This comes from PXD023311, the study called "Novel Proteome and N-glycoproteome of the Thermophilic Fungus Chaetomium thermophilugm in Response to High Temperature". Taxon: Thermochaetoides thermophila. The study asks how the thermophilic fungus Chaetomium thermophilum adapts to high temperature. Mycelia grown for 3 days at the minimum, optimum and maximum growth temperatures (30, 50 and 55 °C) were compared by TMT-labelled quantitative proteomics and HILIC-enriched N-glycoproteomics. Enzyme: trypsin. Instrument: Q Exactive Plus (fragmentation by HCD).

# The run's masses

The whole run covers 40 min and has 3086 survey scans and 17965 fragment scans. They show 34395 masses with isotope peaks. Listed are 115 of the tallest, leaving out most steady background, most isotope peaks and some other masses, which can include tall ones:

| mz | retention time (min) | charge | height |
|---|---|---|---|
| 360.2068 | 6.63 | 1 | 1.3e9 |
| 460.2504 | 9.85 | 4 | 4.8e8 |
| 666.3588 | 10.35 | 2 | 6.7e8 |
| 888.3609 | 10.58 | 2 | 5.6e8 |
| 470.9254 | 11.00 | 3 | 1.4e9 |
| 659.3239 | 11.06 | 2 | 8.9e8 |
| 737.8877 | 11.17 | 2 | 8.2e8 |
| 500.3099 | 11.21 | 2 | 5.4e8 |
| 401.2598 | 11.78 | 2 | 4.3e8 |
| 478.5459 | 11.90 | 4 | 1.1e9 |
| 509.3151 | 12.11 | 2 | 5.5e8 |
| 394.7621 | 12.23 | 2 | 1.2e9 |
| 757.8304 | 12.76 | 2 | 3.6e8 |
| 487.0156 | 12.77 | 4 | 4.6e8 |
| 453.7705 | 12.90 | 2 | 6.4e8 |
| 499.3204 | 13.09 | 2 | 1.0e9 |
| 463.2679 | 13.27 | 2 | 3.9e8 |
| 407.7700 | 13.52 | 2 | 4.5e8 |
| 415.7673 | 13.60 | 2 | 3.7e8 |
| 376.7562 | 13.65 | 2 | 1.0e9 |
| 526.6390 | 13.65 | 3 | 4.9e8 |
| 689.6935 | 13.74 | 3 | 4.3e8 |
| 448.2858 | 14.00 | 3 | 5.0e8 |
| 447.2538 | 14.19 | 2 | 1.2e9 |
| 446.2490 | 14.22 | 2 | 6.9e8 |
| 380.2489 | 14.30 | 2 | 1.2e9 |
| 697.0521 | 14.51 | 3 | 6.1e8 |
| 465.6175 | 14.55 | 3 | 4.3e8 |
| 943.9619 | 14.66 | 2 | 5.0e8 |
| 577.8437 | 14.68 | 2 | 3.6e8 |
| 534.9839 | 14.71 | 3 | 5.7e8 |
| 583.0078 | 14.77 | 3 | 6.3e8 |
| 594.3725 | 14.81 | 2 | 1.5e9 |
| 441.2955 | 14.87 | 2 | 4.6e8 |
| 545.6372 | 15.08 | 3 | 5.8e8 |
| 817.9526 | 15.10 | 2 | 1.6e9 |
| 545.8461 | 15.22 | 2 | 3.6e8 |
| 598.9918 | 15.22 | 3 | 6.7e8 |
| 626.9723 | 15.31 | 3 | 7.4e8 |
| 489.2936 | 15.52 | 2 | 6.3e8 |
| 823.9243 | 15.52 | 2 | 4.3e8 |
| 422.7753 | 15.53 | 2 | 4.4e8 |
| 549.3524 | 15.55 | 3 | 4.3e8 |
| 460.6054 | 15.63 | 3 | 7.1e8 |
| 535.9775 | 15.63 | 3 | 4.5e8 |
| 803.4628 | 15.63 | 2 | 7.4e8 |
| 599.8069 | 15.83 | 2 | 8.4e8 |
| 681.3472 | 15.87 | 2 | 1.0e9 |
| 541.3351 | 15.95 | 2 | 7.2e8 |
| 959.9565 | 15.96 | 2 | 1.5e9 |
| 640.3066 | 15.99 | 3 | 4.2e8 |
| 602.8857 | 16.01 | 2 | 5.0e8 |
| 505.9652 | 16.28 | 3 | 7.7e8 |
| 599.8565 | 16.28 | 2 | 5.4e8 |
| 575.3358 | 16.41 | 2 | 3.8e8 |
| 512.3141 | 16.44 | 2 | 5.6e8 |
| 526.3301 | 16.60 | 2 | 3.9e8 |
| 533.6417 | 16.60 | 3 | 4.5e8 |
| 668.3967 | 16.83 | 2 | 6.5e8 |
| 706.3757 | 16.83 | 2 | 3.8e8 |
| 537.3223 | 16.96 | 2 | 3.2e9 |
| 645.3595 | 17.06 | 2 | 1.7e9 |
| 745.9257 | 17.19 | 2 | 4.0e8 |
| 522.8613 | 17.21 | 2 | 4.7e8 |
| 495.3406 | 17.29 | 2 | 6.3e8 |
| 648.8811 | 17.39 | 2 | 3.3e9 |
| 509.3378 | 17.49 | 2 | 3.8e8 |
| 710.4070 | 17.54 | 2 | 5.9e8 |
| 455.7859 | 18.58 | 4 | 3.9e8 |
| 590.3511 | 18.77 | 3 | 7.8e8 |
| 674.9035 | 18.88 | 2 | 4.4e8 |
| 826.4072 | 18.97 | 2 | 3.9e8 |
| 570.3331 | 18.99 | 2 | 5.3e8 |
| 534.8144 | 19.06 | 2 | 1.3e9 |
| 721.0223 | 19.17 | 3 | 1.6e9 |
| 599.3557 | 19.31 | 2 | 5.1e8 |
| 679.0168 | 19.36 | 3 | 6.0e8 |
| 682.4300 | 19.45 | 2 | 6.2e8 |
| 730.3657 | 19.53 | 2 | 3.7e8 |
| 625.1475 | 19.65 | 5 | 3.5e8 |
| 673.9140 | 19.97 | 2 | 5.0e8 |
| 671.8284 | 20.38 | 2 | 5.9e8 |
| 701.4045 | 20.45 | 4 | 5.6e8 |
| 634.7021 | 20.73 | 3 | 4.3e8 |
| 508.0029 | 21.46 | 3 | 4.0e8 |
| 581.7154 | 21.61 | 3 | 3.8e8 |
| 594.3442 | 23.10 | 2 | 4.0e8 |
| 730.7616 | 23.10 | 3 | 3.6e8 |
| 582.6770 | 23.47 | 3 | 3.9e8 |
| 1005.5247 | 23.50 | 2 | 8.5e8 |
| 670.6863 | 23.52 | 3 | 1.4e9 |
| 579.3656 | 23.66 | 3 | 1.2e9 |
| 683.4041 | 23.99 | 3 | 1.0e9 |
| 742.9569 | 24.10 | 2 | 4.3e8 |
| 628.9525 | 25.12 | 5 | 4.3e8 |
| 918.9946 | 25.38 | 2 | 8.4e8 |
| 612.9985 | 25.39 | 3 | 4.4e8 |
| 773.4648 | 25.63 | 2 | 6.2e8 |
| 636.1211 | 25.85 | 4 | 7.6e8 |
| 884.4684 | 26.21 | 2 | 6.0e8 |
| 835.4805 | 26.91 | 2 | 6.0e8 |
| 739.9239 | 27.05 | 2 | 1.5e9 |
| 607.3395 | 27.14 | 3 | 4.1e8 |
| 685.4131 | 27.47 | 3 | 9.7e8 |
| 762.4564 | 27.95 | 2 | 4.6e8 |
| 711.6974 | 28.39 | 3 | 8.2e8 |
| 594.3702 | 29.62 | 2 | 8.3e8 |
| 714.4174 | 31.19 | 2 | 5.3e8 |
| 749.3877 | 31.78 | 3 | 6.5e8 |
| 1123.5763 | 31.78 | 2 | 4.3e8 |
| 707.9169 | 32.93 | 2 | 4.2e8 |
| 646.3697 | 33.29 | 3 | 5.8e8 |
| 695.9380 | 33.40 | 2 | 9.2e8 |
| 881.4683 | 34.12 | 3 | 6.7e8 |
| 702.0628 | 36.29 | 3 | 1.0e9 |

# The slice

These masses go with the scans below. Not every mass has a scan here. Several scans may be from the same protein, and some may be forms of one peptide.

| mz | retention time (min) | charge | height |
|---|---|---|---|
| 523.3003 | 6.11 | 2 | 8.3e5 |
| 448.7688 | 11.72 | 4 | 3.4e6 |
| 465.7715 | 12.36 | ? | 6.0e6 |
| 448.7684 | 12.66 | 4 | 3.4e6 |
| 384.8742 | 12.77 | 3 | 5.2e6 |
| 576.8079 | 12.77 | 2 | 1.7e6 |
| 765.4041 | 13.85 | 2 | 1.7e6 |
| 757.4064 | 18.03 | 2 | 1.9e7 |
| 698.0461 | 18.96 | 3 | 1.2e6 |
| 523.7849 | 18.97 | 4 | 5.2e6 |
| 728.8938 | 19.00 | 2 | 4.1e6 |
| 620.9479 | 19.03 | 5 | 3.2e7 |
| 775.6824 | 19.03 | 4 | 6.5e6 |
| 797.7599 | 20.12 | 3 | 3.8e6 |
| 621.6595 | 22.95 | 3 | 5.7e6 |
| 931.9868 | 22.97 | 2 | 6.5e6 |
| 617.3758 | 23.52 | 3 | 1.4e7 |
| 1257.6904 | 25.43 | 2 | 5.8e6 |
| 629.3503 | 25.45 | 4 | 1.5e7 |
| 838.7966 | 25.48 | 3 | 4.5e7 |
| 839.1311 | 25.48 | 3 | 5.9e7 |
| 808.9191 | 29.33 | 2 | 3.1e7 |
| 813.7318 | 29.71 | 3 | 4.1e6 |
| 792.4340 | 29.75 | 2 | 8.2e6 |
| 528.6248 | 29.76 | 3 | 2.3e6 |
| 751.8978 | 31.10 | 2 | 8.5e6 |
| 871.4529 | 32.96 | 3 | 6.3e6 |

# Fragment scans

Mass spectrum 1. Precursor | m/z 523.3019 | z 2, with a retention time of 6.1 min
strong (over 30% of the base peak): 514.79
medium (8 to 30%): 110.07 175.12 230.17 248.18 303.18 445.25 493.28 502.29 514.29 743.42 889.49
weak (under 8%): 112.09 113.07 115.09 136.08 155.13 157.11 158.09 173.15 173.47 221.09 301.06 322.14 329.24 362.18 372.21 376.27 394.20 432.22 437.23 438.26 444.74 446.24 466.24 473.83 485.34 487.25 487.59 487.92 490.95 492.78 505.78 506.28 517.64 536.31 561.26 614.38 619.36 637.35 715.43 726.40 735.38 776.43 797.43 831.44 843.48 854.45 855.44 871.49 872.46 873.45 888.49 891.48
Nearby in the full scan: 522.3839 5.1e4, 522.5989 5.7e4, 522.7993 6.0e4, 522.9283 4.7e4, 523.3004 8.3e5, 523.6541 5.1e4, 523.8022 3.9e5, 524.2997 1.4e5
Annotated peaks:
- 112.09: immonium R-NH3
- 157.11: y1-H2O
- 158.09: y1-NH3
- 175.12: y1
- 230.17: intact tag
- 303.18: y3
- 329.24: b1
- 372.21: b4 2+
- 432.22: y4
- 485.34: b2
- 514.29: parent-H2O 2+
- 514.79: parent-NH3 2+
- 561.26: y5
- 614.38: b3
- 715.43: a4
- 726.40: b4-NH3
- 743.42: b4
- 797.43: b5-NH3
- 843.48: a6
- 854.45: b6-NH3
- 871.49: b6
ID: (tmt)-VREEAGR
Chance of being right: 0.98
Runners-up: none close
From: Probable endonuclease LCL3 (CTHT_0013430, G0S1F7, Chaetomium thermophilum)

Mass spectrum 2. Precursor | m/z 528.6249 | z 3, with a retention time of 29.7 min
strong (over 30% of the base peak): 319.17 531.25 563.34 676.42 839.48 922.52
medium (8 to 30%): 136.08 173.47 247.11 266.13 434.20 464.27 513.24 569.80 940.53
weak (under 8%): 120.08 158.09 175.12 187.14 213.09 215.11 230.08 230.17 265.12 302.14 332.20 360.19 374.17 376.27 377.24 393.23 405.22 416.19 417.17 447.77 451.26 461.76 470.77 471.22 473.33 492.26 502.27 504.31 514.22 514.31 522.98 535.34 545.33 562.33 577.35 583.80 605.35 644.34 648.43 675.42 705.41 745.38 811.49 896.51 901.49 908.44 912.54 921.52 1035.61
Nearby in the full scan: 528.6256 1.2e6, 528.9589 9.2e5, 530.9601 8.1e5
Annotated peaks:
- 120.08: immonium F
- 136.08: immonium Y
- 158.09: y1-NH3
- 175.12: y1
- 213.09: internal PN(deam)
- 215.11: y2-NH3
- 230.17: intact tag
- 247.11: internal YT-H2O
- 265.12: internal YT
- 266.13: y5 2+
- 302.14: y3-NH3
- 319.17: y3
- 377.24: b1
- 416.19: y4-H2O
- 417.17: y4-NH3
- 434.20: y4
- 464.27: b2
- 502.27: y9-H2O 2+
- 513.24: y5-H2O
- 514.22: y5-NH3
- 531.25: y5
- 535.34: a3
- 545.33: b3-H2O
- 563.34: b3
- 644.34: y6
- 648.43: a4
- 676.42: b4
- 745.38: y7
- 811.49: a5
- 839.48: b5
- 908.44: y8
- 912.54: a6
- 922.52: b6-H2O
- 940.53: b6
- 1035.61: b7-H2O
ID: (tmt)-FSVLYTIPN(deam)SGR
Chance of being right: 0.99
Runners-up: none close
From: Probable endonuclease LCL3 (CTHT_0013430, G0S1F7, Chaetomium thermophilum)

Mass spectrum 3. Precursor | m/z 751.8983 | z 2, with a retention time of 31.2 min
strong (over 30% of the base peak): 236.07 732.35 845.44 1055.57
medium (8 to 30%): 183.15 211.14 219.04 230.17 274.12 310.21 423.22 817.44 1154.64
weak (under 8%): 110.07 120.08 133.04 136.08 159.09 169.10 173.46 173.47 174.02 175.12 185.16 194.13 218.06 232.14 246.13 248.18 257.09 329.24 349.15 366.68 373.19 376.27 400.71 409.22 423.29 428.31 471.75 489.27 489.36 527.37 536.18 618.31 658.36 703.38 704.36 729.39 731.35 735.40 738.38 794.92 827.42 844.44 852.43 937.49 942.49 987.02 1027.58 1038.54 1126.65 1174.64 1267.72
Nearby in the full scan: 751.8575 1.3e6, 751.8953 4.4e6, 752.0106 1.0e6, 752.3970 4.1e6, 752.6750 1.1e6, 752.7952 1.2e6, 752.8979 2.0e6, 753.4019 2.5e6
Annotated peaks:
- 133.04: immonium C(cam)
- 183.15: internal IP-CO
- 211.14: internal IP
- 218.06: y2-H2O
- 230.17: intact tag
- 236.07: y2
- 246.13: internal LC(cam)-CO
- 274.12: internal LC(cam)
- 310.21: internal PIV
- 329.24: b1
- 349.15: y3
- 373.19: internal VLC(cam)
- 423.29: internal IPIV
- 489.27: b2
- 618.31: b3
- 658.36: y6
- 704.36: a4
- 732.35: b4
- 817.44: a5
- 827.42: b5-H2O
- 845.44: b5
- 942.49: b6
- 1027.58: a7
- 1038.54: b7-NH3
- 1055.57: b7
- 1126.65: a8
- 1154.64: b8
- 1267.72: b9
ID: (tmt)-VC(cam)ENIPIVLC(cam)G
Chance of being right: 0.99
Runners-up: none close
From: GTP-binding nuclear protein (CTHT_0053970, G0SBL1, Chaetomium thermophilum)

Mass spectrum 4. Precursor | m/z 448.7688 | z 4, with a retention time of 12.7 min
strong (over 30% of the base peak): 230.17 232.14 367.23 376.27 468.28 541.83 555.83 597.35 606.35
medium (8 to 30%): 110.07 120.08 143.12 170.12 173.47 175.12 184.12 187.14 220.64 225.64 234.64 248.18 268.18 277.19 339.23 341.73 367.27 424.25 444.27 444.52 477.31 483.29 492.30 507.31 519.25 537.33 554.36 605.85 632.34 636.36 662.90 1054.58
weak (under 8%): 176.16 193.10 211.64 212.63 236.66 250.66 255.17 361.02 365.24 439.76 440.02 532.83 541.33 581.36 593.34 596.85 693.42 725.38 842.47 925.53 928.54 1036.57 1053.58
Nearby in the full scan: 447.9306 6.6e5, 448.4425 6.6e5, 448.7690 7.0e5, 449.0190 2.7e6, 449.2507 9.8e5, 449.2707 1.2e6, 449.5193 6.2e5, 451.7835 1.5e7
Annotated peaks:
- 110.07: immonium H
- 184.12: b1 2+
- 225.64: b2-H2O 2+
- 230.17: intact tag
- 234.64: b2 2+
- 339.23: a1
- 367.23: b1
- 367.27: y2 2+
- 376.27: y1
- 444.27: parent-H2O 4+
- 444.52: parent-NH3 4+
- 468.28: b2
- 532.83: y4-H2O 2+
- 541.83: y4 2+
- 581.36: b3
- 597.35: y5-H2O 2+
- 606.35: y5 2+
- 662.90: y6 2+
ID: (tmt)-HTLEE(cam)YK(tmt)K(tmt)
Chance of being right: 0.40
Runners-up: (tmt)-HTLE(cam)EYK(tmt)K(tmt), probability 0.05
The site of the modification is ambiguous.
From: Rho GDP-dissociation inhibitor-like protein (CTHT_0036910, G0S7N0, Chaetomium thermophilum), if the peptide is right

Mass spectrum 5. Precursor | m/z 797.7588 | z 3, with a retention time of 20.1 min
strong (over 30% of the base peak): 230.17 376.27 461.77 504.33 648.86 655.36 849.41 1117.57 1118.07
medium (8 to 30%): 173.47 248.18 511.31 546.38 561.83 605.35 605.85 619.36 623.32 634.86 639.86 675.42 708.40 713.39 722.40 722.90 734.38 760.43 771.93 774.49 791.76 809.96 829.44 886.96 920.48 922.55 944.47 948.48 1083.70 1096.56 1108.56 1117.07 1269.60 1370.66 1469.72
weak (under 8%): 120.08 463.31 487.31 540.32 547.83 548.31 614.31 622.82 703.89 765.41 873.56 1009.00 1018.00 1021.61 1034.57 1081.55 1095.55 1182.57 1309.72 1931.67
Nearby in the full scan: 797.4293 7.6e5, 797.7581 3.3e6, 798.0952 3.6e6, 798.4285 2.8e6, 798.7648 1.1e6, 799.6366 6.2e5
Annotated peaks:
- 120.08: immonium F
- 230.17: intact tag
- 376.27: y1
- 461.77: b4 2+
- 487.31: y2-NH3
- 504.33: y2
- 511.31: b5 2+
- 561.83: b6 2+
- 605.35: b7 2+
- 605.85: b7 2+ isotope
- 619.36: y3
- 639.86: b8-H2O 2+
- 648.86: b8 2+
- 713.39: b9-H2O 2+
- 722.40: b9 2+
- 722.90: b9 2+ isotope
- 734.38: y4
- 771.93: b10 2+
- 791.76: parent-H2O 3+
- 829.44: b11 2+
- 849.41: y5
- 886.96: b12 2+
- 922.55: b4
- 944.47: b13 2+
- 948.48: y6
- 1021.61: b5
- 1095.55: y7
- 1096.56: y7 isotope
- 1182.57: y8
- 1269.60: y9
- 1370.66: y10
- 1469.72: y11
ID: (tmt)-GK(tmt)YDVTSSFVDDDQK(tmt)
Chance of being right: 0.99
Runners-up: none close
From: Rho GDP-dissociation inhibitor-like protein (CTHT_0036910, G0S7N0, Chaetomium thermophilum)

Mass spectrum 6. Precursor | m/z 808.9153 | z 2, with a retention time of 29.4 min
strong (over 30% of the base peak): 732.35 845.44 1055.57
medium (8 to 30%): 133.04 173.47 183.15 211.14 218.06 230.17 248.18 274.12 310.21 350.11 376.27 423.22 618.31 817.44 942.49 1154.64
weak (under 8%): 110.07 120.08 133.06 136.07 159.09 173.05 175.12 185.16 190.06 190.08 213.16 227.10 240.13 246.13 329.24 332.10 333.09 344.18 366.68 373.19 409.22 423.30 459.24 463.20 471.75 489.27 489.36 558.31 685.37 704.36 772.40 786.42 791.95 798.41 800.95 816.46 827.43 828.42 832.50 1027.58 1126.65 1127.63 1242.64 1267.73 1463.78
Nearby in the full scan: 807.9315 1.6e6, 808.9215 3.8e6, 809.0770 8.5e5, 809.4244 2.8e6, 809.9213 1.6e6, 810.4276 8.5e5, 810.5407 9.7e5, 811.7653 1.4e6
Compared with scan 3, this peptide measures about 114.03 Da heavier. The peaks in common include that scan's b2, b3, b4, b5, b6, b7, b8 and b9. Shifted by that mass: that scan's y2 to 350.11 (y3 here), y3 to 463.20 (y4 here), y6 to 772.40 (y7 here).
Annotated peaks:
- 133.04: immonium C(cam)
- 133.06: y1
- 173.05: y2-NH3
- 183.15: internal IP-CO
- 185.16: internal IV-CO
- 190.06: internal C(cam)G-CO
- 190.08: y2
- 211.14: internal IP
- 213.16: internal IV
- 218.06: internal C(cam)G
- 230.17: intact tag
- 246.13: internal LC(cam)-CO
- 274.12: internal LC(cam)
- 310.21: internal PIV
- 329.24: b1
- 332.10: y3-H2O
- 333.09: y3-NH3
- 350.11: y3
- 373.19: internal VLC(cam)
- 423.30: internal IPIV
- 463.20: y4
- 489.27: b2
- 618.31: b3
- 704.36: a4
- 732.35: b4
- 772.40: y7
- 817.44: a5
- 827.43: b5-H2O
- 845.44: b5
- 942.49: b6
- 1027.58: a7
- 1055.57: b7
- 1126.65: a8
- 1154.64: b8
- 1267.73: b9
ID: (tmt)-VC(cam)ENIPIVLC(cam)GN
Chance of being right: 0.99
Runners-up: none close
From: GTP-binding nuclear protein (CTHT_0053970, G0SBL1, Chaetomium thermophilum)

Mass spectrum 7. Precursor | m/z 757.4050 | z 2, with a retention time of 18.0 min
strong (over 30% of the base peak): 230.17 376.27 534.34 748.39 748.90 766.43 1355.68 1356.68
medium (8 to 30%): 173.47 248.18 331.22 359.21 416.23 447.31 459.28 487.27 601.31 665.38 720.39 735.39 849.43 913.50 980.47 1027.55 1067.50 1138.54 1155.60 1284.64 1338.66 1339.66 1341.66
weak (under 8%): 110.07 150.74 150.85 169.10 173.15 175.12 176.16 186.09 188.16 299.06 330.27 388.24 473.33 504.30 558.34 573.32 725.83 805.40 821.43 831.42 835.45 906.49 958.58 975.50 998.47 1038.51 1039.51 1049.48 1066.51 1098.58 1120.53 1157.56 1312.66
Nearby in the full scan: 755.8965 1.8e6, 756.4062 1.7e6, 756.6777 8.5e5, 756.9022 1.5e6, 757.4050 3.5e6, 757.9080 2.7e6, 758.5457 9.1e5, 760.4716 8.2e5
Annotated peaks:
- 186.09: internal AN
- 230.17: intact tag
- 331.22: a1
- 359.21: b1
- 376.27: y1
- 388.24: a2
- 416.23: b2
- 447.31: y2
- 459.28: a3
- 487.27: b3
- 534.34: y3
- 573.32: a4
- 601.31: b4
- 665.38: y4
- 748.90: parent-NH3 2+
- 766.43: y5
- 821.43: a6
- 831.42: b6-H2O
- 849.43: b6
- 913.50: y6
- 980.47: b7
- 1027.55: y7
- 1039.51: a8
- 1049.48: b8-H2O
- 1067.50: b8
- 1098.58: y8
- 1120.53: b9-H2O
- 1138.54: b9
- 1155.60: y9
ID: (tmt)-EGANFTMSAK(tmt)
Chance of being right: 0.99
Runners-up: none close
From: Rho GDP-dissociation inhibitor-like protein (CTHT_0036910, G0S7N0, Chaetomium thermophilum)

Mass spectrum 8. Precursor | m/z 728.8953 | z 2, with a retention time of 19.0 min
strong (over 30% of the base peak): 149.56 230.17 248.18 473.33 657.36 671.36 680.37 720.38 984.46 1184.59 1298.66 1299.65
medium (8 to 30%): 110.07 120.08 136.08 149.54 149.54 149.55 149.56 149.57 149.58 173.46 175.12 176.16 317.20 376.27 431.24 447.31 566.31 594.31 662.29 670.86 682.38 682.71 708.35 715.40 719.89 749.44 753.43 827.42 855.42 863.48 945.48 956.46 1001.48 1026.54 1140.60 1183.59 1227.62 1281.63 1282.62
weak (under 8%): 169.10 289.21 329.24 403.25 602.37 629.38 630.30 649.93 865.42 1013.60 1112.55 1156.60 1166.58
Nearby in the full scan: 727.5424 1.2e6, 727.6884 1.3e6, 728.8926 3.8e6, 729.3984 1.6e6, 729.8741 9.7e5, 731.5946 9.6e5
Annotated peaks:
- 120.08: immonium F
- 136.08: immonium Y
- 230.17: intact tag
- 289.21: a1
- 317.20: b1
- 403.25: a2
- 431.24: b2
- 473.33: y2
- 566.31: a3
- 594.31: b3
- 602.37: y3
- 671.36: b7 2+
- 708.35: b4
- 719.89: parent-H2O 2+
- 720.38: parent-NH3 2+
- 749.44: y4
- 827.42: a5
- 855.42: b5
- 863.48: y5
- 956.46: a6
- 984.46: b6
- 1026.54: y6
- 1140.60: y7
ID: (tmt)-SNYNFEK(tmt)P
Chance of being right: 0.99
Runners-up: none close
From: GTP-binding nuclear protein (CTHT_0053970, G0SBL1, Chaetomium thermophilum)

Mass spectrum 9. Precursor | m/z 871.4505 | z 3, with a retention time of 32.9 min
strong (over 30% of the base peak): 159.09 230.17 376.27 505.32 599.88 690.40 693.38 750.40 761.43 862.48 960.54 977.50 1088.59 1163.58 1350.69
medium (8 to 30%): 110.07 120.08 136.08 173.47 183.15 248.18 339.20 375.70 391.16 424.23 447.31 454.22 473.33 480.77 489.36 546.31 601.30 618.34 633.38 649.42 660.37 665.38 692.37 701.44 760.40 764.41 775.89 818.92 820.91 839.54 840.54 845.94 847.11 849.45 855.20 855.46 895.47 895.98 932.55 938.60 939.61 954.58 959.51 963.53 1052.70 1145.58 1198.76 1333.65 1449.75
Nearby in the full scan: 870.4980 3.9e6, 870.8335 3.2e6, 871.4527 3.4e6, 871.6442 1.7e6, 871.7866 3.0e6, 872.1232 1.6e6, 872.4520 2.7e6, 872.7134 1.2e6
Annotated peaks:
- 120.08: immonium F
- 159.09: immonium W
- 230.17: intact tag
- 339.20: internal PIQ
- 376.27: y1
- 391.16: internal QFD
- 505.32: y2
- 546.31: b3
- 601.30: internal PIQFD
- 633.38: y3
- 665.38: a4
- 690.40: y4
- 693.38: b4
- 750.40: b5
- 761.43: y5
- 862.48: y6
- 959.51: y7-H2O
- 960.54: b7
- 977.50: y7
- 1088.59: b8
- 1145.58: y8-H2O
- 1163.58: y8
- 1333.65: b10-NH3
- 1350.69: b10
- 1449.75: b11
ID: (tmt)-TTNFGPIQFDVWDTAGQEK(tmt)
Chance of being right: 0.99
Runners-up: none close
From: GTP-binding nuclear protein (CTHT_0053970, G0SBL1, Chaetomium thermophilum)

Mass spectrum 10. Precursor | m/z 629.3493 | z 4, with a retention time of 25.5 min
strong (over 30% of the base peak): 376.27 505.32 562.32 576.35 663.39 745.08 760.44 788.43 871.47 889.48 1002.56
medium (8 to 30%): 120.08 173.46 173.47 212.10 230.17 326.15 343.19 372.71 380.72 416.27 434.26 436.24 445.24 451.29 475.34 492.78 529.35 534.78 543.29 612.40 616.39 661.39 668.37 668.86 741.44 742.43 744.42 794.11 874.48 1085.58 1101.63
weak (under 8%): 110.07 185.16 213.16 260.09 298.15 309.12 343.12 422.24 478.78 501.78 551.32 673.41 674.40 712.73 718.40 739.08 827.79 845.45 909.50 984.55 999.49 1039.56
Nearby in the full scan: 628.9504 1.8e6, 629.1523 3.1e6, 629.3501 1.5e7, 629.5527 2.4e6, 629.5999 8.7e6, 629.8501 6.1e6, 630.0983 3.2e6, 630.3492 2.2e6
Annotated peaks:
- 185.16: internal VL-CO
- 212.10: internal NP
- 213.16: internal VL
- 230.17: intact tag
- 260.09: internal SGD
- 326.15: internal NPN
- 376.27: y1
- 380.72: y5 2+
- 416.27: b2
- 505.32: y2
- 529.35: b3
- 534.78: y8-NH3 2+
- 543.29: y8 2+
- 576.35: y3
- 616.39: b4
- 663.39: y4
- 742.43: y5-H2O
- 760.44: y5
- 788.43: b6
- 871.47: b7-H2O
- 874.48: y6
- 889.48: b7
- 984.55: b8-H2O
- 1002.56: b8
- 1085.58: y8
- 1101.63: b9
ID: (tmt)-SVLSGDTLVLTNPNNPSAEK(tmt)
Chance of being right: 0.99
Runners-up: none close
From: Probable endonuclease LCL3 (CTHT_0013430, G0S1F7, Chaetomium thermophilum)

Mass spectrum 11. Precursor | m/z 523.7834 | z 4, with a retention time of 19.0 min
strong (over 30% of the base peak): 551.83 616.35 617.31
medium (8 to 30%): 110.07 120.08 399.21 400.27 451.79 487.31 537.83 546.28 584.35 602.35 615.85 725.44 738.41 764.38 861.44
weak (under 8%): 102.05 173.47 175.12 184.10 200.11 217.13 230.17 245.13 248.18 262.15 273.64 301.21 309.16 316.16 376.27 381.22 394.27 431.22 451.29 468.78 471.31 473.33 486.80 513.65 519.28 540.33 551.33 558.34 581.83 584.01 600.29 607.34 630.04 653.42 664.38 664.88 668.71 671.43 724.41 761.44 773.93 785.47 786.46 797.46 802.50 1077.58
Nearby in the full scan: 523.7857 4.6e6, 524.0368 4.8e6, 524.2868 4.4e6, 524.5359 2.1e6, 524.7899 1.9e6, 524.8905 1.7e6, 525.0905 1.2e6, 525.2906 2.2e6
Annotated peaks:
- 102.05: immonium E
- 110.07: immonium H
- 120.08: immonium F
- 175.12: y1
- 200.11: y3 2+
- 217.13: internal PF-CO
- 230.17: intact tag
- 245.13: internal PF
- 262.15: y2
- 273.64: y4 2+
- 309.16: y5 2+
- 316.16: internal PFA
- 394.27: b3 2+
- 399.21: y3
- 431.22: y7 2+
- 451.79: b4 2+
- 487.31: b5 2+
- 519.28: parent-H2O 4+
- 546.28: y4
- 551.83: b6 2+
- 600.29: y5-NH3
- 607.34: b7-H2O 2+
- 616.35: b7 2+
- 617.31: y5
- 664.88: b8 2+
- 738.41: b9 2+
- 764.38: y6
- 773.93: b10 2+
- 861.44: y7
ID: (tmt)-LSK(tmt)DAEEPFAFHSR
Chance of being right: 0.99
Runners-up: none close
From: Probable endonuclease LCL3 (CTHT_0013430, G0S1F7, Chaetomium thermophilum)

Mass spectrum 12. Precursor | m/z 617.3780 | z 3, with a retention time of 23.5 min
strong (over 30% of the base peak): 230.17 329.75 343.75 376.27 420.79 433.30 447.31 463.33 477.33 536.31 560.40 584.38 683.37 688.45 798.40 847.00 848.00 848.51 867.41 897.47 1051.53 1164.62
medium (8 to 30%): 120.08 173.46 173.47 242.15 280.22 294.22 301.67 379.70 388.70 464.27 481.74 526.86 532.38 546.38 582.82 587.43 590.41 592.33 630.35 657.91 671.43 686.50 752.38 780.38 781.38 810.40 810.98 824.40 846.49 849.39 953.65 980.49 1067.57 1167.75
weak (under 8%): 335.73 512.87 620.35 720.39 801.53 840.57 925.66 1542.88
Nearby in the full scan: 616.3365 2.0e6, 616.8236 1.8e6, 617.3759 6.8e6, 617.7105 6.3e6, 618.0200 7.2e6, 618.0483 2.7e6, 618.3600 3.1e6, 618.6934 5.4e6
Annotated peaks:
- 120.08: immonium F
- 230.17: intact tag
- 294.22: b1 2+
- 343.75: b2 2+
- 376.27: y1
- 420.79: b4 2+
- 477.33: b5 2+
- 526.86: b6 2+
- 536.31: y2
- 582.82: y8 2+
- 584.38: b7 2+
- 587.43: b1
- 657.91: b8 2+
- 683.37: y3
- 686.50: b2
- 798.40: y4
- 840.57: b4
- 897.47: y5
- 925.66: a5
- 953.65: b5
- 1067.57: y7
- 1164.62: y8
- 1167.75: b7
ID: (tmt)-K(tmt)VPGIVDFC(cam)K(tmt)
Chance of being right: 0.99
Runners-up: none close
From: Probable endonuclease LCL3 (CTHT_0013430, G0S1F7, Chaetomium thermophilum)
Probably co-isolated: (tmt)-TTTSC(cam)SLAIQLAK(tmt) [z=3] - y2 447.31, y3 560.40, b4 620.35, y4 688.45, b5 780.38, y5 801.53, b6 867.41, b7 980.49, b8 1051.53

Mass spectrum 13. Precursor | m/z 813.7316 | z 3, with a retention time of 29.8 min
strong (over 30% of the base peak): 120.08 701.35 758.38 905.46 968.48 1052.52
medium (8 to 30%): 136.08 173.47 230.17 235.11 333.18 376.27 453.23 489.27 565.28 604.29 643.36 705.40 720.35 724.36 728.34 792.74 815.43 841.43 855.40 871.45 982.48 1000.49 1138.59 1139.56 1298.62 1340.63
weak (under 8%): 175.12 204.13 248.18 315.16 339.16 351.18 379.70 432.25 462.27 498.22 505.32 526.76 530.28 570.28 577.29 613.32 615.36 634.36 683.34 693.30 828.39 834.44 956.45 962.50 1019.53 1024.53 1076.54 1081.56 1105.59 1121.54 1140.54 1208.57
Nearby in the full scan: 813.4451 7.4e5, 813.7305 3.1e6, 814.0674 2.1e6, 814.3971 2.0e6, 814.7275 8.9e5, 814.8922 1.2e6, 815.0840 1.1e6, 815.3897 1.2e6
Annotated peaks:
- 120.08: immonium F
- 136.08: immonium Y
- 175.12: y1
- 230.17: intact tag
- 462.27: y4
- 565.28: b3
- 577.29: y5
- 724.36: y6
- 728.34: b4
- 841.43: b5
- 855.40: y7
- 968.48: y8
- 1081.56: y9
- 1138.59: y10
- 1140.54: b8
- 1298.62: y11
ID: (tmt)-DGYYINGQC(cam)GIIMFDVTSR with an M+1 precursor
Chance of being right: 0.65
Runners-up: (tmt)-DGYYIN(deam)GQC(cam)GIIMFDVTSR, probability 0.20
The 1 Da shift has two readings: isotope or deamidation.
From: GTP-binding nuclear protein (CTHT_0053970, G0SBL1, Chaetomium thermophilum)

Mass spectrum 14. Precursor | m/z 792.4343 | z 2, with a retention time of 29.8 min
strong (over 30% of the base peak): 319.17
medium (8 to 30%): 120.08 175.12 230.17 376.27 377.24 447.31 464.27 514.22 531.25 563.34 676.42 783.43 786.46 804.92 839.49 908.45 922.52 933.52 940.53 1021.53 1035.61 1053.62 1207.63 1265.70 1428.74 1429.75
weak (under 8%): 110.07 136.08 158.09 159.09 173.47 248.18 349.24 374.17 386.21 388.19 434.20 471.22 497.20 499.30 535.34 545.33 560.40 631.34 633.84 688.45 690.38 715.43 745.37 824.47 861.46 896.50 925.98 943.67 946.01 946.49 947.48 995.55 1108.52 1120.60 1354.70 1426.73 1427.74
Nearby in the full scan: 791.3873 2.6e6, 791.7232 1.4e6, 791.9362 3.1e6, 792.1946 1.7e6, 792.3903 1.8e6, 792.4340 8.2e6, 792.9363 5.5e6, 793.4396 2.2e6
The same neutral mass as scan 2, in a different charge state and at about the same time. Recurring here: scan 2's b4, b5, b6, y1, y3, y4, y5 and y8.
Annotated peaks:
- 120.08: immonium F
- 136.08: immonium Y
- 158.09: y1-NH3
- 175.12: y1
- 230.17: intact tag
- 319.17: y3
- 349.24: a1
- 377.24: b1
- 434.20: y4
- 464.27: b2
- 514.22: y5-NH3
- 531.25: y5
- 535.34: a3
- 545.33: b3-H2O
- 563.34: b3
- 676.42: b4
- 783.43: parent-H2O 2+
- 839.49: b5
- 908.45: y8
- 922.52: b6-H2O
- 940.53: b6
- 1021.53: y9
- 1035.61: b7-H2O
- 1053.62: b7
- 1120.60: y10
- 1207.63: y11
- 1265.70: b9
ID: (tmt)-FSVLYTIPN(deam)SGR
Chance of being right: 0.99
Runners-up: none close
From: Probable endonuclease LCL3 (CTHT_0013430, G0S1F7, Chaetomium thermophilum)

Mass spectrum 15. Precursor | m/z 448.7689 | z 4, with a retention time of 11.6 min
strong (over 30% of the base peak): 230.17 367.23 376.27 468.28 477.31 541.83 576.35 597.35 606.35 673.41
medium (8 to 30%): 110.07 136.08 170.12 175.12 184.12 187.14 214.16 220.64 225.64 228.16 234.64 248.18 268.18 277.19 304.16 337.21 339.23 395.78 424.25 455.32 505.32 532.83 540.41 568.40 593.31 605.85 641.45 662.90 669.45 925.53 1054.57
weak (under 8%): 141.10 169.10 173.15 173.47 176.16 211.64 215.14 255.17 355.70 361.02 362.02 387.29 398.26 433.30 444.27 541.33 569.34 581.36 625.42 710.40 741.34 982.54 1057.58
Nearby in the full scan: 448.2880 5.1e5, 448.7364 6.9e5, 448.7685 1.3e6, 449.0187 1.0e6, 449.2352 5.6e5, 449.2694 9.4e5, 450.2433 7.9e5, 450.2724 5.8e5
Annotated peaks:
- 110.07: immonium H
- 136.08: immonium Y
- 184.12: b1 2+
- 187.14: internal TL-CO
- 215.14: internal TL
- 225.64: b2-H2O 2+
- 230.17: intact tag
- 234.64: b2 2+
- 339.23: a1
- 355.70: b4 2+
- 367.23: b1
- 376.27: y1
- 444.27: parent-H2O 4+
- 468.28: b2
- 532.83: y4-H2O 2+
- 541.83: y4 2+
- 581.36: b3
- 597.35: y5-H2O 2+
- 606.35: y5 2+
- 662.90: y6 2+
- 710.40: b4
ID: (tmt)-HTLEE(cam)YK(tmt)K(tmt)
Chance of being right: 0.45
Runners-up: none close
From: Rho GDP-dissociation inhibitor-like protein (CTHT_0036910, G0S7N0, Chaetomium thermophilum), if the peptide is right

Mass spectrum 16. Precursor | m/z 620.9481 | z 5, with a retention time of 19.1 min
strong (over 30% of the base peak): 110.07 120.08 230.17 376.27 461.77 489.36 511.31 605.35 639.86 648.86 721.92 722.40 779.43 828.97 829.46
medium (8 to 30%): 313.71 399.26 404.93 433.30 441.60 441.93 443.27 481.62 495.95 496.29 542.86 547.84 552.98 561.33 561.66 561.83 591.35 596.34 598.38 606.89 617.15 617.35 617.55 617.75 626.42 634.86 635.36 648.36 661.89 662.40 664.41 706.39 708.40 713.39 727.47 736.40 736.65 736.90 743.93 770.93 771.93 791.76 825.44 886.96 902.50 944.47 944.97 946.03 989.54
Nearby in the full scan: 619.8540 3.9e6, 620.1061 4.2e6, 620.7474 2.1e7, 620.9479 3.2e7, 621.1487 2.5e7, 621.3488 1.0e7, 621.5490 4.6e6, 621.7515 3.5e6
Annotated peaks:
- 110.07: immonium H
- 120.08: immonium F
- 230.17: intact tag
- 313.71: y3 2+
- 376.27: y1
- 404.93: y6 3+
- 443.27: y7 3+
- 461.77: b4 2+
- 481.62: y8 3+
- 489.36: y2
- 511.31: b5 2+
- 542.86: y5 2+
- 552.98: y10 3+
- 561.83: b6 2+
- 596.34: b7-H2O 2+
- 598.38: y6-NH3 2+
- 605.35: b7 2+
- 606.89: y6 2+
- 617.15: parent-H2O 5+
- 617.35: parent-NH3 5+
- 617.55: parent-NH3 5+ isotope
- 617.75: parent-NH3 5+ 2nd isotope
- 626.42: y3
- 639.86: b8-H2O 2+
- 648.86: b8 2+
- 664.41: y7 2+
- 713.39: b9-H2O 2+
- 721.92: y8 2+
- 722.40: b9 2+
- 727.47: y4
- 770.93: y9-NH3 2+
- 771.93: b10 2+
- 779.43: y9 2+
- 791.76: b15 3+
- 825.44: b16 3+
- 828.97: y10 2+
- 886.96: b12 2+
- 902.50: y11 2+
- 944.47: b13 2+
- 944.97: b13 2+ isotope
- 946.03: y12 2+
- 989.54: y13 2+
ID: (tmt)-GK(tmt)YDVTSSFVDDDQK(tmt)THLK(tmt) with an M+1 precursor
Chance of being right: 0.99
Runners-up: none close
From: Rho GDP-dissociation inhibitor-like protein (CTHT_0036910, G0S7N0, Chaetomium thermophilum)

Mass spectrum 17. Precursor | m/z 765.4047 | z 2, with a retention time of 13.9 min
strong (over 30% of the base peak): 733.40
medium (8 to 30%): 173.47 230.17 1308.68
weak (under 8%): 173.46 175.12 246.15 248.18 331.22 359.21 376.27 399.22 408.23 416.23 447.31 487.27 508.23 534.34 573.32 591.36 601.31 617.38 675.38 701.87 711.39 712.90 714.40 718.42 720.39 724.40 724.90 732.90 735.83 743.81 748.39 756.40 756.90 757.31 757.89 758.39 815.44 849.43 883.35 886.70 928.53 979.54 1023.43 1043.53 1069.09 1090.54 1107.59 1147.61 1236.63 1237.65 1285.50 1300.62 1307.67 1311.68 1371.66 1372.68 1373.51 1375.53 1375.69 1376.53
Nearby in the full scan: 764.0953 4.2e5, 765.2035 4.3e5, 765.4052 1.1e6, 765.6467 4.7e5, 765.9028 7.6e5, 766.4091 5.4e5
Relative to scan 7, this peptide measures about 16.00 Da heavier. Shared peaks include that scan's b1, b2, b3, b4, b6, y1, y2 and y3. Moved by the same mass: that scan's y7 to 1043.53.
Annotated peaks:
- 230.17: intact tag
- 331.22: a1
- 359.21: b1
- 376.27: y1
- 416.23: b2
- 447.31: y2
- 487.27: b3
- 534.34: y3
- 573.32: a4
- 601.31: b4
- 617.38: y4-CH4SO
- 718.42: y5-CH4SO
- 720.39: a5
- 733.40: parent-CH4SO 2+
- 748.39: b5
- 756.40: parent-H2O 2+
- 756.90: parent-H2O 2+ isotope
- 849.43: b6
- 979.54: y7-CH4SO
- 1043.53: y7
- 1090.54: b9-CH4SO
- 1107.59: y9-CH4SO
ID: (tmt)-EGANFTM(ox)SAK(tmt)
Chance of being right: 0.90
Runners-up: none close
From: Rho GDP-dissociation inhibitor-like protein (CTHT_0036910, G0S7N0, Chaetomium thermophilum)

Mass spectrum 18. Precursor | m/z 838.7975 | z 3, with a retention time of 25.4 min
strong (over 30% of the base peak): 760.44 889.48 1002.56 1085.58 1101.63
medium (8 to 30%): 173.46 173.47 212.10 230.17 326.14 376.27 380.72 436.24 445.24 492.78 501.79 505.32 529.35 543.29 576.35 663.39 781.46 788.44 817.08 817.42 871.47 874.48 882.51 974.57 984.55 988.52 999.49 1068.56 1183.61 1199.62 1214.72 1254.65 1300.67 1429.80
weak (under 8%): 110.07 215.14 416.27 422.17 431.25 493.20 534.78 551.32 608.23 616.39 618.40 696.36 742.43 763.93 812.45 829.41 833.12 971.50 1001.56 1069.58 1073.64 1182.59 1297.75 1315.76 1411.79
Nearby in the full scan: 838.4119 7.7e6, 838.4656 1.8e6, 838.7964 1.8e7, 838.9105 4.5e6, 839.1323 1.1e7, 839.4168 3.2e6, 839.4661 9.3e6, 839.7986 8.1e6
Same neutral mass as scan 10, at another charge and at about the same time. Recurring here: scan 10's y2, y3, y4, y5, y5 2+, y6, y8 and y8 2+.
Annotated peaks:
- 212.10: internal NP
- 215.14: internal TL
- 230.17: intact tag
- 326.14: internal NPN
- 376.27: y1
- 380.72: y5 2+
- 416.27: b2
- 505.32: y2
- 529.35: b3
- 534.78: y8-NH3 2+
- 543.29: y8 2+
- 576.35: y3
- 616.39: b4
- 663.39: y4
- 742.43: y5-H2O
- 760.44: y5
- 788.44: b6
- 833.12: parent-NH3 3+
- 871.47: b7-H2O
- 874.48: y6
- 889.48: b7
- 971.50: y7-NH3
- 974.57: a8
- 984.55: b8-H2O
- 988.52: y7
- 1002.56: b8
- 1068.56: y8-NH3
- 1073.64: a9
- 1085.58: y8
- 1101.63: b9
- 1182.59: y9-NH3
- 1199.62: y9
- 1214.72: b10
- 1297.75: b11-H2O
- 1300.67: y10
- 1315.76: b11
- 1411.79: b12-H2O
- 1429.80: b12
ID: (tmt)-SVLSGDTLVLTNPNNPSAEK(tmt)
Chance of being right: 0.99
Runners-up: none close
From: Probable endonuclease LCL3 (CTHT_0013430, G0S1F7, Chaetomium thermophilum)

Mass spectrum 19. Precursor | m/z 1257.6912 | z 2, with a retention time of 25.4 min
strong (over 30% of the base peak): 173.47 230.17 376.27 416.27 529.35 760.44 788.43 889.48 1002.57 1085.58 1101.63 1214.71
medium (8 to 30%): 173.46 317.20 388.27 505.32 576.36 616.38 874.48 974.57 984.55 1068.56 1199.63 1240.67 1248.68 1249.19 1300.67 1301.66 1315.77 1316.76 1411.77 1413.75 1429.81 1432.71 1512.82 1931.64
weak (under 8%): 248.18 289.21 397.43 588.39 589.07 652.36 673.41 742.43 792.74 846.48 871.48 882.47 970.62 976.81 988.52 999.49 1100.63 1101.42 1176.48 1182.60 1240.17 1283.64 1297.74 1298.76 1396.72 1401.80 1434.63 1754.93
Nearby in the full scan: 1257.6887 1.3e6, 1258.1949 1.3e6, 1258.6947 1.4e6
Same neutral mass as scan 10, in a different charge state and at about the same time. Shared peaks include that scan's b8, b9, y1, y2, y3, y5, y6 and y8.
Annotated peaks:
- 230.17: intact tag
- 289.21: a1
- 317.20: b1
- 376.27: y1
- 388.27: a2
- 416.27: b2
- 505.32: y2
- 529.35: b3
- 576.36: y3
- 616.38: b4
- 673.41: b5
- 742.43: y5-H2O
- 760.44: y5
- 788.43: b6
- 871.48: b7-H2O
- 874.48: y6
- 889.48: b7
- 974.57: a8
- 984.55: b8-H2O
- 988.52: y7
- 1002.57: b8
- 1068.56: y8-NH3
- 1085.58: y8
- 1101.63: b9
- 1182.60: y9-NH3
- 1199.63: y9
- 1214.71: b10
- 1248.68: parent-H2O 2+
- 1249.19: parent-NH3 2+
- 1283.64: y10-NH3
- 1297.74: b11-H2O
- 1300.67: y10
- 1315.77: b11
- 1396.72: y11-NH3
- 1413.75: y11
- 1429.81: b12
- 1512.82: y12
- 1754.93: b15
ID: (tmt)-SVLSGDTLVLTNPNNPSAEK(tmt)
Chance of being right: 0.99
Runners-up: none close
From: Probable endonuclease LCL3 (CTHT_0013430, G0S1F7, Chaetomium thermophilum)

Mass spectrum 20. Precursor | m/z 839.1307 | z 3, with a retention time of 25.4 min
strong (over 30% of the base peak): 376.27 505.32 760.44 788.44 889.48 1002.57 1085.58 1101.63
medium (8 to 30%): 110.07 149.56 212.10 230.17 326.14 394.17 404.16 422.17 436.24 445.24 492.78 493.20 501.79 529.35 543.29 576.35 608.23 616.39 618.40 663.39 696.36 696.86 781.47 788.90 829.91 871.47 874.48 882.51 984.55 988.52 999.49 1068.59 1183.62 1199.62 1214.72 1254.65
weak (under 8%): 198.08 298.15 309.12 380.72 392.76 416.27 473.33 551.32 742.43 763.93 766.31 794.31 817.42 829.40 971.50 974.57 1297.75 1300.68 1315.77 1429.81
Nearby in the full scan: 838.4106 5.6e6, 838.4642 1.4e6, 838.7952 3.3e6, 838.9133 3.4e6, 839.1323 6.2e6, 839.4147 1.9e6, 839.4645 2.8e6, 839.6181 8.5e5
Annotated peaks:
- 212.10: internal NP
- 230.17: intact tag
- 326.14: internal NPN
- 376.27: y1
- 380.72: y5 2+
- 416.27: b2
- 505.32: y2
- 529.35: b3
- 543.29: y8 2+
- 576.35: y3
- 616.39: b4
- 663.39: y4
- 742.43: y5-H2O
- 760.44: y5
- 788.44: b6
- 871.47: b7-H2O
- 874.48: y6
- 889.48: b7
- 971.50: y7-NH3
- 974.57: a8
- 984.55: b8-H2O
- 988.52: y7
- 1002.57: b8
- 1085.58: y8
- 1101.63: b9
- 1199.62: y9
- 1214.72: b10
- 1297.75: b11-H2O
- 1300.68: y10
- 1315.77: b11
- 1429.81: b12
ID: (tmt)-SVLSGDTLVLTNPNNPSAEK(tmt) with an M+1 precursor
Chance of being right: 0.99
Runners-up: none close
From: Probable endonuclease LCL3 (CTHT_0013430, G0S1F7, Chaetomium thermophilum)

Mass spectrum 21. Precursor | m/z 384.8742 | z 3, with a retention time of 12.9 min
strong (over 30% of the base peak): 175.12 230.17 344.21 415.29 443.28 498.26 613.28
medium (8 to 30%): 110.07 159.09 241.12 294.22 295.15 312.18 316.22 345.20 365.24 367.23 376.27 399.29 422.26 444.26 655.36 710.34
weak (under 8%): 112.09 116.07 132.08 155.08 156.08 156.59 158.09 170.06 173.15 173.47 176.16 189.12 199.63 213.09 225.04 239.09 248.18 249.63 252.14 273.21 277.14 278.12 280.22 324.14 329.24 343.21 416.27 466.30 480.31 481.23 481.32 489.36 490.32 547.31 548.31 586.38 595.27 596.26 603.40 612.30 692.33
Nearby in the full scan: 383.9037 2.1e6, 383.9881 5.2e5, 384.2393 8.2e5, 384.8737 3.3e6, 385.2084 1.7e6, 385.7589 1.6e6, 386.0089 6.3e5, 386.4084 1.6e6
Annotated peaks:
- 110.07: immonium H
- 112.09: immonium R-NH3
- 156.59: y2 2+
- 158.09: y1-NH3
- 159.09: immonium W
- 175.12: y1
- 213.09: internal PN(deam)
- 230.17: intact tag
- 241.12: y3-NH3 2+
- 249.63: y3 2+
- 295.15: y2-NH3
- 312.18: y2
- 316.22: a1
- 324.14: internal WH
- 344.21: b1
- 415.29: a2
- 443.28: b2
- 481.23: y3-NH3
- 498.26: y3
- 595.27: y4-H2O
- 596.26: y4-NH3
- 613.28: y4
- 655.36: b4
- 710.34: y5
ID: (tmt)-NVPN(deam)WHR
Chance of being right: 0.99
Runners-up: none close
From: GTP-binding nuclear protein (CTHT_0053970, G0SBL1, Chaetomium thermophilum)

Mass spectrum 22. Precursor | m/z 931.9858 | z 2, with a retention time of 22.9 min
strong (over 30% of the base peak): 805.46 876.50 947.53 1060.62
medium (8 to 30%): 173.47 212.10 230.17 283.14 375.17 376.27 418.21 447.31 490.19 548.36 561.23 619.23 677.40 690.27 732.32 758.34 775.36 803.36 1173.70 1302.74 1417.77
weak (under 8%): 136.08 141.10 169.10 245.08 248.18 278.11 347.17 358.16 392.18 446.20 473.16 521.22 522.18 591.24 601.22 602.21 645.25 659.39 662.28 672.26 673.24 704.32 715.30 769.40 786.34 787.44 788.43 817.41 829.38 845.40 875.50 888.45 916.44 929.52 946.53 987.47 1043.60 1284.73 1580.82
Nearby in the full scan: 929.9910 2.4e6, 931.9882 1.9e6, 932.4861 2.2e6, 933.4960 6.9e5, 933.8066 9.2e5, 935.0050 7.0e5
Annotated peaks:
- 136.08: immonium Y
- 141.10: a2
- 169.10: b2
- 212.10: internal PN
- 230.17: intact tag
- 245.08: internal DE
- 278.11: internal NY
- 283.14: b3
- 358.16: internal DEL
- 375.17: internal PNY
- 376.27: y1
- 418.21: a4
- 446.20: b4
- 447.31: y2
- 490.19: internal PNYD
- 521.22: internal YDEL
- 522.18: internal NYDE
- 548.36: y3
- 561.23: b5
- 619.23: internal PNYDE
- 659.39: y4-H2O
- 662.28: a6
- 672.26: b6-H2O
- 673.24: b6-NH3
- 677.40: y4
- 690.27: b6
- 732.32: internal PNYDEL
- 775.36: a7
- 786.34: b7-NH3
- 787.44: y5-H2O
- 788.43: y5-NH3
- 803.36: b7
- 805.46: y5
- 876.50: y6
- 888.45: a8
- 916.44: b8
- 929.52: y7-H2O
- 947.53: y7
- 987.47: b9
- 1043.60: y8-NH3
- 1060.62: y8
- 1173.70: y9
- 1284.73: y10-H2O
- 1302.74: y10
- 1417.77: y11
- 1580.82: y12
ID: APNYDELLAAQETAK(tmt)
Chance of being right: 0.99
Runners-up: none close
From: Probable endonuclease LCL3 (CTHT_0013430, G0S1F7, Chaetomium thermophilum)

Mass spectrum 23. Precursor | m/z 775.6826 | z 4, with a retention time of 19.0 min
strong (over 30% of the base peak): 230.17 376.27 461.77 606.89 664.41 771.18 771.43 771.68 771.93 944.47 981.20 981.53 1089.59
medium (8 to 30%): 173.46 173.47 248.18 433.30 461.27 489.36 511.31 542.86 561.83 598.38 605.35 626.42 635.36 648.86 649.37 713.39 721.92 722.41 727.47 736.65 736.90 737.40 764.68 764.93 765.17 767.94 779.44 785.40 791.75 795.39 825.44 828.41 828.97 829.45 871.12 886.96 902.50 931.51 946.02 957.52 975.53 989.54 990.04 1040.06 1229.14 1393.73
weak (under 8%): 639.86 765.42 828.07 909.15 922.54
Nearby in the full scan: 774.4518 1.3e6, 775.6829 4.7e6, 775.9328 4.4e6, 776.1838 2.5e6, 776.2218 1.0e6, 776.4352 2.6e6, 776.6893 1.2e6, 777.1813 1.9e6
Against scan 5, this peptide measures about 708.45 Da heavier. The peaks in common include scan 5's b6 2+, b7 2+, b8 2+, b10 2+, b11 2+, b12 2+, b13 2+ and y1.
Annotated peaks:
- 230.17: intact tag
- 376.27: y1
- 461.77: b4 2+
- 489.36: y2
- 511.31: b5 2+
- 542.86: y5 2+
- 561.83: b6 2+
- 598.38: y6-NH3 2+
- 605.35: b7 2+
- 606.89: y6 2+
- 626.42: y3
- 639.86: b8-H2O 2+
- 648.86: b8 2+
- 649.37: b8 2+ isotope
- 664.41: y7 2+
- 713.39: b9-H2O 2+
- 721.92: y8 2+
- 727.47: y4
- 771.18: parent-H2O 4+
- 771.43: parent-NH3 4+
- 771.68: parent-NH3 4+ isotope
- 771.93: b10 2+
- 779.44: y9 2+
- 791.75: b15 3+
- 825.44: b16 3+
- 828.97: y10 2+
- 829.45: b11 2+
- 871.12: b17 3+
- 886.96: b12 2+
- 902.50: y11 2+
- 922.54: b4
- 944.47: b13 2+
- 946.02: y12 2+
- 989.54: y13 2+
- 990.04: y13 2+ isotope
- 1040.06: y14 2+
- 1089.59: y15 2+
- 1229.14: b16-NH3 2+
ID: (tmt)-GK(tmt)YDVTSSFVDDDQK(tmt)THLK(tmt)
Chance of being right: 0.99
Runners-up: none close
From: Rho GDP-dissociation inhibitor-like protein (CTHT_0036910, G0S7N0, Chaetomium thermophilum)

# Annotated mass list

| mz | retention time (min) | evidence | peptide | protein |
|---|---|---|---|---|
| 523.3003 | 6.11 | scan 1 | (tmt)-VREEAGR | Probable endonuclease LCL3 (G0S1F7) |
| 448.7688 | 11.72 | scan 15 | (tmt)-HTLEE(cam)YK(tmt)K(tmt) (only a guess) | Rho GDP-dissociation inhibitor-like protein (G0S7N0), if the peptide is right |
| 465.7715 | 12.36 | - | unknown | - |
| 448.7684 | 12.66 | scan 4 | (tmt)-HTLEE(cam)YK(tmt)K(tmt) (only a guess) | Rho GDP-dissociation inhibitor-like protein (G0S7N0), if the peptide is right |
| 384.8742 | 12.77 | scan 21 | (tmt)-NVPN(deam)WHR | GTP-binding nuclear protein (G0SBL1) |
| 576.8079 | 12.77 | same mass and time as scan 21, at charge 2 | (tmt)-NVPN(deam)WHR | GTP-binding nuclear protein (G0SBL1) |
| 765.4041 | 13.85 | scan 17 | (tmt)-EGANFTM(ox)SAK(tmt) | Rho GDP-dissociation inhibitor-like protein (G0S7N0) |
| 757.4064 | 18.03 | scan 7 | (tmt)-EGANFTMSAK(tmt) | Rho GDP-dissociation inhibitor-like protein (G0S7N0) |
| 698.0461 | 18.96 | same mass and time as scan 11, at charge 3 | (tmt)-LSK(tmt)DAEEPFAFHSR | Probable endonuclease LCL3 (G0S1F7) |
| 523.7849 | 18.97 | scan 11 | (tmt)-LSK(tmt)DAEEPFAFHSR | Probable endonuclease LCL3 (G0S1F7) |
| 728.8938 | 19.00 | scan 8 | (tmt)-SNYNFEK(tmt)P | GTP-binding nuclear protein (G0SBL1) |
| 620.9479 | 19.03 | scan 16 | (tmt)-GK(tmt)YDVTSSFVDDDQK(tmt)THLK(tmt) with an M+1 precursor | Rho GDP-dissociation inhibitor-like protein (G0S7N0) |
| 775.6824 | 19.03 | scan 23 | (tmt)-GK(tmt)YDVTSSFVDDDQK(tmt)THLK(tmt) | Rho GDP-dissociation inhibitor-like protein (G0S7N0) |
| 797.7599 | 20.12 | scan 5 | (tmt)-GK(tmt)YDVTSSFVDDDQK(tmt) | Rho GDP-dissociation inhibitor-like protein (G0S7N0) |
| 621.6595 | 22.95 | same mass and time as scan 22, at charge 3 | APNYDELLAAQETAK(tmt) | Probable endonuclease LCL3 (G0S1F7) |
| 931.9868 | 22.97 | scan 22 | APNYDELLAAQETAK(tmt) | Probable endonuclease LCL3 (G0S1F7) |
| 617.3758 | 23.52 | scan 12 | (tmt)-K(tmt)VPGIVDFC(cam)K(tmt) | Probable endonuclease LCL3 (G0S1F7) |
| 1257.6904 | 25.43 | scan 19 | (tmt)-SVLSGDTLVLTNPNNPSAEK(tmt) | Probable endonuclease LCL3 (G0S1F7) |
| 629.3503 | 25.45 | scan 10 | (tmt)-SVLSGDTLVLTNPNNPSAEK(tmt) | Probable endonuclease LCL3 (G0S1F7) |
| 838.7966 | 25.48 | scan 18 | (tmt)-SVLSGDTLVLTNPNNPSAEK(tmt) | Probable endonuclease LCL3 (G0S1F7) |
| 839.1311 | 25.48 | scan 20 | (tmt)-SVLSGDTLVLTNPNNPSAEK(tmt) with an M+1 precursor | Probable endonuclease LCL3 (G0S1F7) |
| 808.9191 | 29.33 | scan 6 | (tmt)-VC(cam)ENIPIVLC(cam)GN | GTP-binding nuclear protein (G0SBL1) |
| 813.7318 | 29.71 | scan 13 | (tmt)-DGYYINGQC(cam)GIIMFDVTSR with an M+1 precursor (uncertain) | GTP-binding nuclear protein (G0SBL1) |
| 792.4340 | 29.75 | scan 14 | (tmt)-FSVLYTIPN(deam)SGR | Probable endonuclease LCL3 (G0S1F7) |
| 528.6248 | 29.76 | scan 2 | (tmt)-FSVLYTIPN(deam)SGR | Probable endonuclease LCL3 (G0S1F7) |
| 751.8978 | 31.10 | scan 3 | (tmt)-VC(cam)ENIPIVLC(cam)G | GTP-binding nuclear protein (G0SBL1) |
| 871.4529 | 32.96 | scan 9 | (tmt)-TTNFGPIQFDVWDTAGQEK(tmt) | GTP-binding nuclear protein (G0SBL1) |

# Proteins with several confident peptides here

- Scans 1, 2, 10, 11, 12, 14, 18, 19, 20 and 22: 6 peptides of Probable endonuclease LCL3 (CTHT_0013430, G0S1F7, Chaetomium thermophilum). These scans cover residues 11-30, 42-55, 69-80, 105-111, 430-444 and 483-492 of its 885 residues.
- Scans 3, 6, 8, 9, 13 and 21: 6 peptides of GTP-binding nuclear protein (CTHT_0053970, G0SBL1, Chaetomium thermophilum). These scans cover residues 53-71, 77-95, 100-106, 111-122 and 153-160 of its 216 residues.
- Scans 5, 7, 16, 17 and 23: 3 peptides of Rho GDP-dissociation inhibitor-like protein (CTHT_0036910, G0S7N0, Chaetomium thermophilum). These scans cover residues 124-133 and 196-214 of its 225 residues. Scans 4 and 15 may belong here too.